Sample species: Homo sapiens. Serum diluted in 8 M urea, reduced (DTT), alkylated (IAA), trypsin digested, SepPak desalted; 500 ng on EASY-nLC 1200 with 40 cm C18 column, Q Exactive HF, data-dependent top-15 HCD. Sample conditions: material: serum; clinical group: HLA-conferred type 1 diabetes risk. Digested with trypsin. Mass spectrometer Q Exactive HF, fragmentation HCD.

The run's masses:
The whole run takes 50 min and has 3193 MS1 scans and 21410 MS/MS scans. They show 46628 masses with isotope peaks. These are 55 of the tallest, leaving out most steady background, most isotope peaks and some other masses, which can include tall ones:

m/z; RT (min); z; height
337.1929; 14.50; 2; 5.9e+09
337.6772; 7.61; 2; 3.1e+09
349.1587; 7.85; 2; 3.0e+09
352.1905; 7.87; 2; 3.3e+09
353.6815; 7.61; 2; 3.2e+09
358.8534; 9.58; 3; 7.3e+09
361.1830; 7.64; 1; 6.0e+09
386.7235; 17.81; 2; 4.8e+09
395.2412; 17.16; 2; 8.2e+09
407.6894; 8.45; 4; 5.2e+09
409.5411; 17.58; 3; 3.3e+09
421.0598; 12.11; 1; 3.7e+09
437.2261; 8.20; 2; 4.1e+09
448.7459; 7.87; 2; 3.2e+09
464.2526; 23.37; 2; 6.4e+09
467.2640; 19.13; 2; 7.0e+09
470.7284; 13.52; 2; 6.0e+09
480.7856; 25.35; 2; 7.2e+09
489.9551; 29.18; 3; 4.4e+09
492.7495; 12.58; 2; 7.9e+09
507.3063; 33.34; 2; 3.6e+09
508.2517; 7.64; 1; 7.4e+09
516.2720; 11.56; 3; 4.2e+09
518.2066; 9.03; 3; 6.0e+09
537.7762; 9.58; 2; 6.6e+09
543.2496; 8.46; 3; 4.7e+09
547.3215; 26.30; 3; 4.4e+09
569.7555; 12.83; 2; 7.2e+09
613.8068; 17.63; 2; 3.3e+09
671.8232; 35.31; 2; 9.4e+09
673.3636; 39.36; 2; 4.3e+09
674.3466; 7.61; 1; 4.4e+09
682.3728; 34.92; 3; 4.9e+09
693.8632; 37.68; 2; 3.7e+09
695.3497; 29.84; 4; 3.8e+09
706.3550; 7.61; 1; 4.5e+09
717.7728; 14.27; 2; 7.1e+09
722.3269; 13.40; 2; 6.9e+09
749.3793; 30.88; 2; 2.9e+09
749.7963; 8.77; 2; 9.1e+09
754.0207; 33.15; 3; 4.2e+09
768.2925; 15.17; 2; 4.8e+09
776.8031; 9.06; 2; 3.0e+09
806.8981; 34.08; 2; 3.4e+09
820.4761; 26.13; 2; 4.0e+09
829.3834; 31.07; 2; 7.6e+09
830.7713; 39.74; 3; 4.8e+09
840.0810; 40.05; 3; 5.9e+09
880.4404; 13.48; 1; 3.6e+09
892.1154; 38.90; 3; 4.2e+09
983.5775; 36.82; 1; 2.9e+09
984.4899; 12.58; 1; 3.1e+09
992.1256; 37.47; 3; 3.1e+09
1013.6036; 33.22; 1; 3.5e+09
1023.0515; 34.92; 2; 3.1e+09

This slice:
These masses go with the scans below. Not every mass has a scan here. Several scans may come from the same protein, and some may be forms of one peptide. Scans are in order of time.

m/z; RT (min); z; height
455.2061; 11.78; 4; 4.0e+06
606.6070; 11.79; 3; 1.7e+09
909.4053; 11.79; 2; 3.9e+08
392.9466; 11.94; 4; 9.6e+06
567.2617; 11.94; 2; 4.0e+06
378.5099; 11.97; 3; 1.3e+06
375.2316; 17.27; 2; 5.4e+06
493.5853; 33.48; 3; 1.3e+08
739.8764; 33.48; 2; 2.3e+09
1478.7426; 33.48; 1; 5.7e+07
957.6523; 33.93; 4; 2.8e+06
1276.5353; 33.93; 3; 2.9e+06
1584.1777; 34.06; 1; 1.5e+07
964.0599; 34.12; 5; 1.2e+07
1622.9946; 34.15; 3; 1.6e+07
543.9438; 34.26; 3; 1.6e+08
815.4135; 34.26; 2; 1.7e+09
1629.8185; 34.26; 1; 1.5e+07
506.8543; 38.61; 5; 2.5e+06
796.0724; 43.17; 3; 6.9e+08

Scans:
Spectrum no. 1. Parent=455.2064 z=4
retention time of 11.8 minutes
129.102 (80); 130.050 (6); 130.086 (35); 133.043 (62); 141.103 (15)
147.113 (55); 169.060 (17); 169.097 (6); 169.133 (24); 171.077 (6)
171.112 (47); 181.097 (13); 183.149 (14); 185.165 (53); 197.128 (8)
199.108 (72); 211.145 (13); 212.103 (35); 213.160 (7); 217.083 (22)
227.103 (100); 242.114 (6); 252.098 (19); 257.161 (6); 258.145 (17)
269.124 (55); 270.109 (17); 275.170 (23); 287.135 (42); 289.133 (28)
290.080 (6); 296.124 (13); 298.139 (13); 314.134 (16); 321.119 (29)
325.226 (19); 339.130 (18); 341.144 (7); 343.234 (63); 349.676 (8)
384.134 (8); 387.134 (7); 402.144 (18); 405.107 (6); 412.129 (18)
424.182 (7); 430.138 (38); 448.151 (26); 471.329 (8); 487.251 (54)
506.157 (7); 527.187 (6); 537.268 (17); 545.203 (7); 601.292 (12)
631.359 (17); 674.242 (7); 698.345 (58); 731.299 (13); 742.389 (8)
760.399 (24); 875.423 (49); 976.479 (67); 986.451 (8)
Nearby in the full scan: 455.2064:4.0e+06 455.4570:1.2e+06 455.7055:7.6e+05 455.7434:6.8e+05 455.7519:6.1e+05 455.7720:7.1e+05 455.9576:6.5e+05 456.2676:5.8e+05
Proposed peptide: EGTC[+57.0215]PEAPTDEC[+57.0215]KPVK, 99%
Source protein: Serotransferrin (TF, P02787)
Peak assignments:
y(1): 147.11
y(3): 343.23
y(4): 471.33
y(5): 631.36
y(6): 760.40
y(7): 875.42
y(8): 976.48
y(9) 2+: 537.27
b(4): 448.15
b(5): 545.20
b(6): 674.24
y(1)-H2O: 129.10
y(1)-NH3: 130.09
y(3)-H2O: 325.23
y(6)-H2O: 742.39
b(2)-H2O: 169.06
b(3)-H2O: 270.11
b(4)-H2O: 430.14
b(5)-H2O: 527.19
internal-PTD-H2O: 296.12
internal-PEA: 298.14
internal-PTD: 314.13
internal-C[+57.0215]PE: 387.13
internal-DEC[+57.0215]: 405.11
internal-TDEC[+57.0215]: 506.16
internal-PTDEC[+57.0215]K: 731.30
Imm-C(cam): 133.04

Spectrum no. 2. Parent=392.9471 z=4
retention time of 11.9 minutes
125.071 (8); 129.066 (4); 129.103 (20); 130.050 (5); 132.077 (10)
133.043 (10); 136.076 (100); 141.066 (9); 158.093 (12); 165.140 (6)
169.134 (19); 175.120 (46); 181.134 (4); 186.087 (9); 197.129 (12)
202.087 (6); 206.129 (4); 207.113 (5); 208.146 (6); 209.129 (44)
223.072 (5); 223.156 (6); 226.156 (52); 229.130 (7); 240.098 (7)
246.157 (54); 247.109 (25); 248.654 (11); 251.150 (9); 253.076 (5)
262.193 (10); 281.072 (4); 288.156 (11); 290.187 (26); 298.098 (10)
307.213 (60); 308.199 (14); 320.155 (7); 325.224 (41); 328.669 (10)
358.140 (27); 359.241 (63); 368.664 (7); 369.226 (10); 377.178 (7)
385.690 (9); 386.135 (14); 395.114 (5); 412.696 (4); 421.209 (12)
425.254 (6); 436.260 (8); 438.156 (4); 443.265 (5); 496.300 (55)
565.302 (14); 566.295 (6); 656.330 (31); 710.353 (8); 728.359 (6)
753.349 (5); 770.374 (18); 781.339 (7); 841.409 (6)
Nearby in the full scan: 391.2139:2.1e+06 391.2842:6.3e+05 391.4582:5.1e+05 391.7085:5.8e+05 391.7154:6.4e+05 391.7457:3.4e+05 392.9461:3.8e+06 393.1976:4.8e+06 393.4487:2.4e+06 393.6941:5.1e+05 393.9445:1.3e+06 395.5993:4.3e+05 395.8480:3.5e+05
Proposed peptide: KPVE[-18.0106]EYANC[+57.0215]HLAR, 70%; KPVEE[-18.0106]YANC[+57.0215]HLAR, 20%
Same sequence; the site is what is uncertain.
Source protein: Serotransferrin (TF, P02787)
Peak assignments under the best match:
y(1): 175.12
y(2): 246.16
y(3): 359.24
y(4): 496.30
y(4) 2+: 248.65
y(5): 656.33
y(5) 2+: 328.67
y(6): 770.37
y(6) 2+: 385.69
y(7): 841.41
y(7) 2+: 421.21
b(2): 226.16
b(3): 325.22
b(4): 436.26
b(5): 565.30
b(6): 728.36
y(1)-NH3: 158.09
y(2)-NH3: 229.13
y(5)-NH3 2+: 320.16
y(6)-NH3: 753.35
y(6)-NH3 2+: 377.18
y(7)-NH3 2+: 412.70
b(2)-H2O: 208.15
b(2)-NH3: 209.13
b(3)-H2O: 307.21
b(3)-NH3: 308.20
b(6)-H2O: 710.35
internal-PV-CO: 169.13
internal-AN: 186.09
internal-PV: 197.13
internal-HL-CO: 223.16
internal-HL: 251.15
internal-C[+57.0215]H: 298.10
Imm-C(cam): 133.04
Imm-Y: 136.08

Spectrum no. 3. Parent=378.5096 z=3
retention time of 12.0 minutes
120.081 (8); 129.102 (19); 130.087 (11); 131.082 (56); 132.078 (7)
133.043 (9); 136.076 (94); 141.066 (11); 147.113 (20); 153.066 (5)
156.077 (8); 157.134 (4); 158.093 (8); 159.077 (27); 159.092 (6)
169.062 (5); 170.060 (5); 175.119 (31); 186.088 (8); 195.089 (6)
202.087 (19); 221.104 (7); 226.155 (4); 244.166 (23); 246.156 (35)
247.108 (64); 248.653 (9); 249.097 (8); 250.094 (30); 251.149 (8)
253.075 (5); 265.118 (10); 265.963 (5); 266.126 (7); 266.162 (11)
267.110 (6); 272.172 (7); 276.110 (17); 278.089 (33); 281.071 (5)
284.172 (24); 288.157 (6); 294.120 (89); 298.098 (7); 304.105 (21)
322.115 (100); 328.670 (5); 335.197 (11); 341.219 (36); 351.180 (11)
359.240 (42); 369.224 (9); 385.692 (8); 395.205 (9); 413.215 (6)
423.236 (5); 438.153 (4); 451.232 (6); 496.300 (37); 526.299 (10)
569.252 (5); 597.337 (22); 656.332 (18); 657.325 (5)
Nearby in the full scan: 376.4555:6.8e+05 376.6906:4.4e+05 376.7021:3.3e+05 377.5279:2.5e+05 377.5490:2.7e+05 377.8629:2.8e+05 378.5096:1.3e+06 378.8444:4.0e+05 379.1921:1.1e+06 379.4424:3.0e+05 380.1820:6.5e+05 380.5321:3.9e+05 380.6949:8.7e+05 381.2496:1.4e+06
Proposed peptide: EYANC[+57.0215]HLAR, 99%
Source protein: Serotransferrin (TF, P02787)
Peak assignments:
y(1): 175.12
y(2): 246.16
y(3): 359.24
y(4): 496.30
y(4) 2+: 248.65
y(5): 656.33
y(5) 2+: 328.67
y(6) 2+: 385.69
y(1)-NH3: 158.09
a(2): 265.12
Imm-C(cam): 133.04
Imm-Y: 136.08

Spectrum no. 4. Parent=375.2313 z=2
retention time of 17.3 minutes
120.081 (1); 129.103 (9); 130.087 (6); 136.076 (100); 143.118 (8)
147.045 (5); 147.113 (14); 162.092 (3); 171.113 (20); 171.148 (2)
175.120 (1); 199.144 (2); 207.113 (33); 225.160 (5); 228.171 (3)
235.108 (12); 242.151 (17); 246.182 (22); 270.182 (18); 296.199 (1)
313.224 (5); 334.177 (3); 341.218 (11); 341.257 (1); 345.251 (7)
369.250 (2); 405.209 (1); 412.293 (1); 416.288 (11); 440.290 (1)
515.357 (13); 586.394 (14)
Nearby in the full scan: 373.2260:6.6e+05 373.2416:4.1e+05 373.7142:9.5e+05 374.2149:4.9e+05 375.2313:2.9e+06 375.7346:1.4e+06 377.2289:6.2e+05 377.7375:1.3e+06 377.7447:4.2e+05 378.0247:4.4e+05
Proposed peptide: YAVAVVK, 99%
Source protein: Serotransferrin (TF, P02787) (or a close relative)
Peak assignments:
y(1): 147.11
y(2): 246.18
y(3): 345.25
y(4): 416.29
y(5): 515.36
y(6): 586.39
b(2): 235.11
b(3): 334.18
y(1)-H2O: 129.10
y(1)-NH3: 130.09
y(2)-H2O: 228.17
a(2): 207.11
internal-AV-CO: 143.12
internal-AV: 171.11
internal-VV-CO: 171.15
internal-VV: 199.14
internal-AVA: 242.15
internal-VAV: 270.18
internal-AVAV: 341.22
internal-VAVV: 369.25
Imm-Y: 136.08

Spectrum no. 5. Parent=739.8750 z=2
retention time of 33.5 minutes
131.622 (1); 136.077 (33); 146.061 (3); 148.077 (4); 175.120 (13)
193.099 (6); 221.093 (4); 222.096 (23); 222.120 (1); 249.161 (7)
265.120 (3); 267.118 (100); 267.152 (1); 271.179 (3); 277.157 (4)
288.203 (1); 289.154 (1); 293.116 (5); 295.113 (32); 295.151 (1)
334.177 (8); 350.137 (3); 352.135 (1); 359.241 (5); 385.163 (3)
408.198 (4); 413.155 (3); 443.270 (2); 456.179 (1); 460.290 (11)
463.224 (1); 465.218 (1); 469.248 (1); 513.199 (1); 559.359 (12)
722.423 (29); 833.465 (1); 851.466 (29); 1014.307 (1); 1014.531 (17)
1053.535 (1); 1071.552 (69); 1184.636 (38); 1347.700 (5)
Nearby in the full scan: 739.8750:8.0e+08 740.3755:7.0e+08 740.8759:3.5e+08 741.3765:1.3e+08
Proposed peptide: MYLGYEYVTAIR, 90%
Source protein: Serotransferrin (TF, P02787)
Peak assignments:
y(1): 175.12
y(2): 288.20
y(3): 359.24
y(4): 460.29
y(5): 559.36
y(6): 722.42
y(7): 851.47
y(8): 1014.53
y(9): 1071.55
y(10): 1184.64
y(11): 1347.70
b(2): 295.11
b(3): 408.20
b(4): 465.22
y(2)-NH3: 271.18
y(9)-H2O: 1053.54
a(2): 267.12
internal-GY-CO: 193.10
internal-GY: 221.09
internal-YL-CO: 249.16
internal-YE-CO: 265.12
internal-YL: 277.16
internal-YE: 293.12
internal-YLG: 334.18
internal-GYE: 350.14
internal-YEY: 456.18
internal-LGYE: 463.22
internal-GYEY: 513.20
Imm-Y: 136.08

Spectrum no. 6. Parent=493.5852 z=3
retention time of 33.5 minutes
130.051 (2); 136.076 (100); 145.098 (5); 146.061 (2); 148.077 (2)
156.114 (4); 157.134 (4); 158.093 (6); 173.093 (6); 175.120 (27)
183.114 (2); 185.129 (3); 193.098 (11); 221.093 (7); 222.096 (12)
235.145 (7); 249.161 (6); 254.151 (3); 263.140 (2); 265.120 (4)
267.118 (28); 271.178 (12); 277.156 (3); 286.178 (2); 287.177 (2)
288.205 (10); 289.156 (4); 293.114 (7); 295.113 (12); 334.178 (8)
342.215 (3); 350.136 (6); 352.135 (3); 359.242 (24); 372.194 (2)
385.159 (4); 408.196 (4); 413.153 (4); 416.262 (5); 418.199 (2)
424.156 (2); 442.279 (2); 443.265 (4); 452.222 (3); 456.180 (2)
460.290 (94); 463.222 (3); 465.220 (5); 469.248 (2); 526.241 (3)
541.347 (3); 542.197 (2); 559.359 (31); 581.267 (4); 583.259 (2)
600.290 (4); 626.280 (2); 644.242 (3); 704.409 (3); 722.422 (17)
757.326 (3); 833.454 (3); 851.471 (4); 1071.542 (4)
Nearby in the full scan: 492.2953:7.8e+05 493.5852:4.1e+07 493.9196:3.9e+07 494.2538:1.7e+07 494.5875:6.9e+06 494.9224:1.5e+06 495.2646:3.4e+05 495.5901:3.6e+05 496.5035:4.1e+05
Same neutral mass as scan 5, at another charge and at about the same time. Shared peaks include scan 5's y(1), y(2), y(3), y(4), y(5), y(6), y(7) and y(9).
Proposed peptide: MYLGYEYVTAIR, 99%
Source protein: Serotransferrin (TF, P02787)
Peak assignments:
y(1): 175.12
y(2): 288.21
y(3): 359.24
y(4): 460.29
y(5): 559.36
y(6): 722.42
y(7): 851.47
y(9): 1071.54
b(2): 295.11
b(3): 408.20
b(4): 465.22
b(6): 757.33
y(1)-NH3: 158.09
y(2)-NH3: 271.18
y(3)-NH3: 342.22
y(4)-H2O: 442.28
y(4)-NH3: 443.27
y(5)-H2O: 541.35
y(6)-H2O: 704.41
y(7)-H2O: 833.45
a(2): 267.12
internal-TA-CO: 145.10
internal-AI-CO: 157.13
internal-TA: 173.09
internal-AI: 185.13
internal-GY-CO: 193.10
internal-GY: 221.09
internal-YV-CO: 235.15
internal-YL-CO: 249.16
internal-YV: 263.14
internal-YE-CO: 265.12
internal-YL: 277.16
internal-TAI: 286.18
internal-YE: 293.11
internal-YLG: 334.18
internal-GYE: 350.14
internal-YEY: 456.18
internal-LGYE: 463.22
Imm-Y: 136.08

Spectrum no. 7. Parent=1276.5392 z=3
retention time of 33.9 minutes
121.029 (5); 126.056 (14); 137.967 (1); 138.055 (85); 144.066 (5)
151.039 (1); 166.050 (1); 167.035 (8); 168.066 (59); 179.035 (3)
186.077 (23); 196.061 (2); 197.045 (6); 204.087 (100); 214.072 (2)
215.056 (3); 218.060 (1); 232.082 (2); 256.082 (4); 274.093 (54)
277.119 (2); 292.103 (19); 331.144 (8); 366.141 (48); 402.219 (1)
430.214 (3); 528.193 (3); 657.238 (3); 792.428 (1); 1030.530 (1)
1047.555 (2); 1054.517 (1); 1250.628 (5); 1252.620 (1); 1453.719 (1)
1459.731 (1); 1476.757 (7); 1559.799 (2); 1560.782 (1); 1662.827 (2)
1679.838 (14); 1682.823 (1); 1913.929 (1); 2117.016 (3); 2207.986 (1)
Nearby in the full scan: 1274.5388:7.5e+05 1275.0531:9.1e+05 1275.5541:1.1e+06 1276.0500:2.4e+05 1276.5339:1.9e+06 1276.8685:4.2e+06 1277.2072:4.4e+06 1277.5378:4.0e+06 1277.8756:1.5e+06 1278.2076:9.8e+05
Proposed peptide: C[+57.0215]GLVPVLAENYNK plus an N-glycan near 2351 Da; its composition is open, 90%
Source protein: Serotransferrin (TF, P02787)
Peak assignments:
y(9): 1047.56
b(2): 218.06
b(3): 331.14
b(4): 430.21
y(9)-NH3: 1030.53
b(8)-H2O: 792.43
a(4): 402.22
oxonium HexNAc fragment: 138.06
oxonium HexNAc fragment: 144.07
oxonium HexNAc-2H2O: 168.07
oxonium HexNAc-H2O: 186.08
oxonium HexNAc: 204.09
oxonium NeuAc-H2O: 274.09
oxonium NeuAc: 292.10
oxonium HexHexNAc: 366.14
oxonium Hex2HexNAc: 528.19
oxonium HexHexNAcNeuAc: 657.24
Y0: 1476.76
Y1: 1679.84

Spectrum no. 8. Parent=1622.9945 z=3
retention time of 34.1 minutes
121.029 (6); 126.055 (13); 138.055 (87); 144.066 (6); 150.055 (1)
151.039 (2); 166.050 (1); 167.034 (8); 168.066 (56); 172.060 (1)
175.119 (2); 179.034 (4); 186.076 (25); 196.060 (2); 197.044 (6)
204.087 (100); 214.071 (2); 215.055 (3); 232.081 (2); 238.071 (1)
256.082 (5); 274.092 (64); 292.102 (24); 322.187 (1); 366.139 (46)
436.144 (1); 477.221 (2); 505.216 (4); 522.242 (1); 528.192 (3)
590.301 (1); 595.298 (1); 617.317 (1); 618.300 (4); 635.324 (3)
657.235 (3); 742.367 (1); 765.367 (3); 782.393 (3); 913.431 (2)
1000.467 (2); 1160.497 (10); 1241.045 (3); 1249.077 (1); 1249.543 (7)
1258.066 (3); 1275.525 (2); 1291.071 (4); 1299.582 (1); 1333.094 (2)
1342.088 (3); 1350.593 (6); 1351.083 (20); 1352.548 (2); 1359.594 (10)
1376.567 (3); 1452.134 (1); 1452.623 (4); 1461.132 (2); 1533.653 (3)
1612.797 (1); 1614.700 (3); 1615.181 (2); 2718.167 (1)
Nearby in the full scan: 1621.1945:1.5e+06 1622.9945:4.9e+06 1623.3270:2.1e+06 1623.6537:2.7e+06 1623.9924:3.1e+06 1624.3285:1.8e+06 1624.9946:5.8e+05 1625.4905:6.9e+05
Proposed peptide: QQQHLFGSNVTDC[+57.0215]SGNFC[+57.0215]LFR plus an N-glycan near 2352 Da; its composition is open, 90%
Source protein: Serotransferrin (TF, P02787)
Peak assignments:
y(1): 175.12
y(2): 322.19
y(4): 595.30
y(5): 742.37
y(7): 913.43
y(8): 1000.47
y(9): 1160.50
y(10): 1275.53
y(11): 1376.57
b(4): 522.24
b(5): 635.32
b(6): 782.39
b(4)-NH3: 505.22
b(5)-H2O: 617.32
b(5)-NH3: 618.30
b(6)-NH3: 765.37
oxonium HexNAc fragment: 138.06
oxonium HexNAc fragment: 144.07
oxonium HexNAc-2H2O: 168.07
oxonium HexNAc-H2O: 186.08
oxonium HexNAc: 204.09
oxonium NeuAc-H2O: 274.09
oxonium NeuAc: 292.10
oxonium HexHexNAc: 366.14
oxonium Hex2HexNAc: 528.19
oxonium HexHexNAcNeuAc: 657.24
Y0 2+: 1258.07
Y1 2+: 1359.59
Y2 2+: 1461.13

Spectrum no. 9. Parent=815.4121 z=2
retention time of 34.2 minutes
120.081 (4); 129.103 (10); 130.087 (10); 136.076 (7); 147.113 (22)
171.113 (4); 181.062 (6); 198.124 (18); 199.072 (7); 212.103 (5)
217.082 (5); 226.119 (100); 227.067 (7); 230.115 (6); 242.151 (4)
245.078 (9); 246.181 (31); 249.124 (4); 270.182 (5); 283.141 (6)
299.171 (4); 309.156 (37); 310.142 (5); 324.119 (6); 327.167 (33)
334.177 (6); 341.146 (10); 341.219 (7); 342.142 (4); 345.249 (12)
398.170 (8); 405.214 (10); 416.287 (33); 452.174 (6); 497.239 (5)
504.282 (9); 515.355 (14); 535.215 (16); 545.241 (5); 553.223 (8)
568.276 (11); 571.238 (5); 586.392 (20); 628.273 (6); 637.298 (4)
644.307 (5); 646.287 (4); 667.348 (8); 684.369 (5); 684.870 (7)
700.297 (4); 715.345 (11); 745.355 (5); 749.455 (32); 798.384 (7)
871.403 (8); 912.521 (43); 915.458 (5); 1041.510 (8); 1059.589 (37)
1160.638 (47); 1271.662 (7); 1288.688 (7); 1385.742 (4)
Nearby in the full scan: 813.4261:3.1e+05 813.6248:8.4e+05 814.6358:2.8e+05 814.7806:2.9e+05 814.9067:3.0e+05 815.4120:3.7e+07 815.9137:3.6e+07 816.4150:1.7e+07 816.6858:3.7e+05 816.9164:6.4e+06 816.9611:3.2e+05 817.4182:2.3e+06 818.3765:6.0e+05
Against scan 4, the neutral mass is about 880.36 Da heavier. Shared peaks include that scan's y(1), y(2), y(3), y(4), y(5) and y(6).
Proposed peptide: EDPQTFYYAVAVVK, 99%
Source protein: Serotransferrin (TF, P02787)
Peak assignments:
y(1): 147.11
y(2): 246.18
y(3): 345.25
y(4): 416.29
y(5): 515.36
y(6): 586.39
y(7): 749.46
y(8): 912.52
y(9): 1059.59
y(10): 1160.64
y(11): 1288.69
y(12): 1385.74
b(2): 245.08
b(5): 571.24
y(1)-H2O: 129.10
y(1)-NH3: 130.09
y(11)-NH3: 1271.66
y(12)-H2O 2+: 684.37
y(12)-NH3 2+: 684.87
b(2)-H2O: 227.07
b(3)-H2O: 324.12
b(4)-H2O: 452.17
b(5)-H2O: 553.22
b(6)-H2O: 700.30
a(2): 217.08
internal-AV: 171.11
internal-PQ-CO: 198.12
internal-QT-H2O: 212.10
internal-PQ: 226.12
internal-QT: 230.12
internal-AVA: 242.15
internal-TF: 249.12
internal-VAV: 270.18
internal-PQT-H2O: 309.16
internal-PQT: 327.17
internal-YAV: 334.18
internal-DPQ: 341.15
internal-AVAV: 341.22
internal-YYA: 398.17
internal-YAVA: 405.21
internal-YYAV: 497.24
internal-FYYA: 545.24
internal-PQTFY: 637.30
Imm-F: 120.08
Imm-Y: 136.08

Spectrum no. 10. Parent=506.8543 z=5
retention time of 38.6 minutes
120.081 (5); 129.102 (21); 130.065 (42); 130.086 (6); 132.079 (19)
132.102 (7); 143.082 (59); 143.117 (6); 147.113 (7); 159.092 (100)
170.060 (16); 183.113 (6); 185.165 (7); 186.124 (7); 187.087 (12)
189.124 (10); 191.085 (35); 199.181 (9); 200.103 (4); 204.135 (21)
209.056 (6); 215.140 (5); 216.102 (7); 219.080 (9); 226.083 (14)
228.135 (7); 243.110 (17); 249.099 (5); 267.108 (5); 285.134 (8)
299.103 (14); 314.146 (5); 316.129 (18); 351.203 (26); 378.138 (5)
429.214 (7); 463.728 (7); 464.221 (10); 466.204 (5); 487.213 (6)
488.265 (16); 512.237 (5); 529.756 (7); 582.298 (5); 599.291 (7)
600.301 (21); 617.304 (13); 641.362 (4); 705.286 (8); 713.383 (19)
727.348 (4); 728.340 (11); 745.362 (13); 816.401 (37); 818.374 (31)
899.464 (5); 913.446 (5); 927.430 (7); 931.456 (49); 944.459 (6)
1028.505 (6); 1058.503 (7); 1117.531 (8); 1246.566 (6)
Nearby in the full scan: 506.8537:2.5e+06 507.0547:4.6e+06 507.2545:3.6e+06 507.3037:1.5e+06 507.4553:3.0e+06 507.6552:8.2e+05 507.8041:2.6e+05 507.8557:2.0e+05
Proposed peptide: SMGGKEDLIWELLNQAQEHFGK, 99%
Source protein: Serotransferrin (TF, P02787)
Peak assignments:
y(1): 147.11
y(2): 204.14
y(3): 351.20
y(4): 488.27
y(5): 617.30
y(6): 745.36
y(7): 816.40
y(8): 944.46
y(9): 1058.50
y(9) 2+: 529.76
b(2): 219.08
b(7): 705.29
b(8): 818.37
b(9): 931.46
b(10): 1117.53
b(19) 3+: 727.35
y(1)-H2O: 129.10
y(1)-NH3: 130.09
y(2)-H2O: 186.12
y(5)-H2O: 599.29
y(6)-NH3: 728.34
y(8)-NH3: 927.43
y(8)-H2O 2+: 463.73
y(8)-NH3 2+: 464.22
b(9)-H2O: 913.45
a(2): 191.09
internal-QA: 200.10
internal-LN: 228.14
internal-NQ: 243.11
internal-EH-H2O: 249.10
internal-EH: 267.11
internal-HF: 285.13
internal-NQA: 314.15
internal-WE: 316.13
internal-IWE: 429.21
internal-AQEH: 466.20
Imm-F: 120.08
Imm-W: 159.09

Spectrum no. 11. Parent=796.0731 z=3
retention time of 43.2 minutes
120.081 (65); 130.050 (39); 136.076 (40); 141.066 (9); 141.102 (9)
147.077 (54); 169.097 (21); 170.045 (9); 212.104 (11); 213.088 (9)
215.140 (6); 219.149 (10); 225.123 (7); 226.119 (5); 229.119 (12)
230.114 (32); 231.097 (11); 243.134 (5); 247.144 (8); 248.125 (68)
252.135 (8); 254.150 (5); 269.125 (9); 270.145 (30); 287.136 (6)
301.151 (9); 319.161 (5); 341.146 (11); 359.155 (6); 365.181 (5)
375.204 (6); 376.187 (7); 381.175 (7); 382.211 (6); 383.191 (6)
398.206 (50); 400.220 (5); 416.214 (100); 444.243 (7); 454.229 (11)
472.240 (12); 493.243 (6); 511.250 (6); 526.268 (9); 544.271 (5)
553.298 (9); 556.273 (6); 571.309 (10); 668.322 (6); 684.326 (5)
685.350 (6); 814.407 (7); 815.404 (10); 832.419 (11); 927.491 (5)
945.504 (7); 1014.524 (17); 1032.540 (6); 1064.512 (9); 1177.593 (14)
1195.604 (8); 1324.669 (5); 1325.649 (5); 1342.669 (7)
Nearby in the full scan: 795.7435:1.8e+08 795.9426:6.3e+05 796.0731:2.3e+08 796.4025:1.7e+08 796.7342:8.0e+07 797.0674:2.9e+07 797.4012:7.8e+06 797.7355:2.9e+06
Proposed peptide: no reliable match

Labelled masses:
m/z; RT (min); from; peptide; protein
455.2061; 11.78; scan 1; EGTC[+57.0215]PEAPTDEC[+57.0215]KPVK; TF
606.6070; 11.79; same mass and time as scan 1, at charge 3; EGTC[+57.0215]PEAPTDEC[+57.0215]KPVK; TF
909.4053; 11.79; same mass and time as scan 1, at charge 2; EGTC[+57.0215]PEAPTDEC[+57.0215]KPVK; TF
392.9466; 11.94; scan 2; KPVE[-18.0106]EYANC[+57.0215]HLAR (site uncertain); TF
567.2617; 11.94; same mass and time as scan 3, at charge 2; EYANC[+57.0215]HLAR; TF
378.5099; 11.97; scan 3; EYANC[+57.0215]HLAR; TF
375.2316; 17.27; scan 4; YAVAVVK; TF (or a close relative)
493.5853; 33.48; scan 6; MYLGYEYVTAIR; TF
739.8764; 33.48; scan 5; MYLGYEYVTAIR; TF
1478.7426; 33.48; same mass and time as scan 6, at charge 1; MYLGYEYVTAIR; TF
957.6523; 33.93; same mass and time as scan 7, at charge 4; C[+57.0215]GLVPVLAENYNK plus an N-glycan near 2351 Da; its composition is open; TF
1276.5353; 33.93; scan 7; C[+57.0215]GLVPVLAENYNK plus an N-glycan near 2351 Da; its composition is open; TF
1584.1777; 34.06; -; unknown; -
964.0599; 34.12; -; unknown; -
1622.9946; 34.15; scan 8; QQQHLFGSNVTDC[+57.0215]SGNFC[+57.0215]LFR plus an N-glycan near 2352 Da; its composition is open; TF
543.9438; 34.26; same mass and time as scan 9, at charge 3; EDPQTFYYAVAVVK; TF
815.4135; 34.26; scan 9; EDPQTFYYAVAVVK; TF
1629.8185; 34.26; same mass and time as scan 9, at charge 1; EDPQTFYYAVAVVK; TF
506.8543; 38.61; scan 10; SMGGKEDLIWELLNQAQEHFGK; TF
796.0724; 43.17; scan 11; unknown; -

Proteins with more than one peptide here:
- Scans 1, 2, 3, 4, 5, 6, 7, 8, 9 and 10: 9 peptides of Serotransferrin (TF, P02787). These scans cover residues 108-121, 274-295, 332-343, 347-362, 421-433, 588-600 and 622-642 of its 698 residues. 1 of the peptides could also come from a close relative.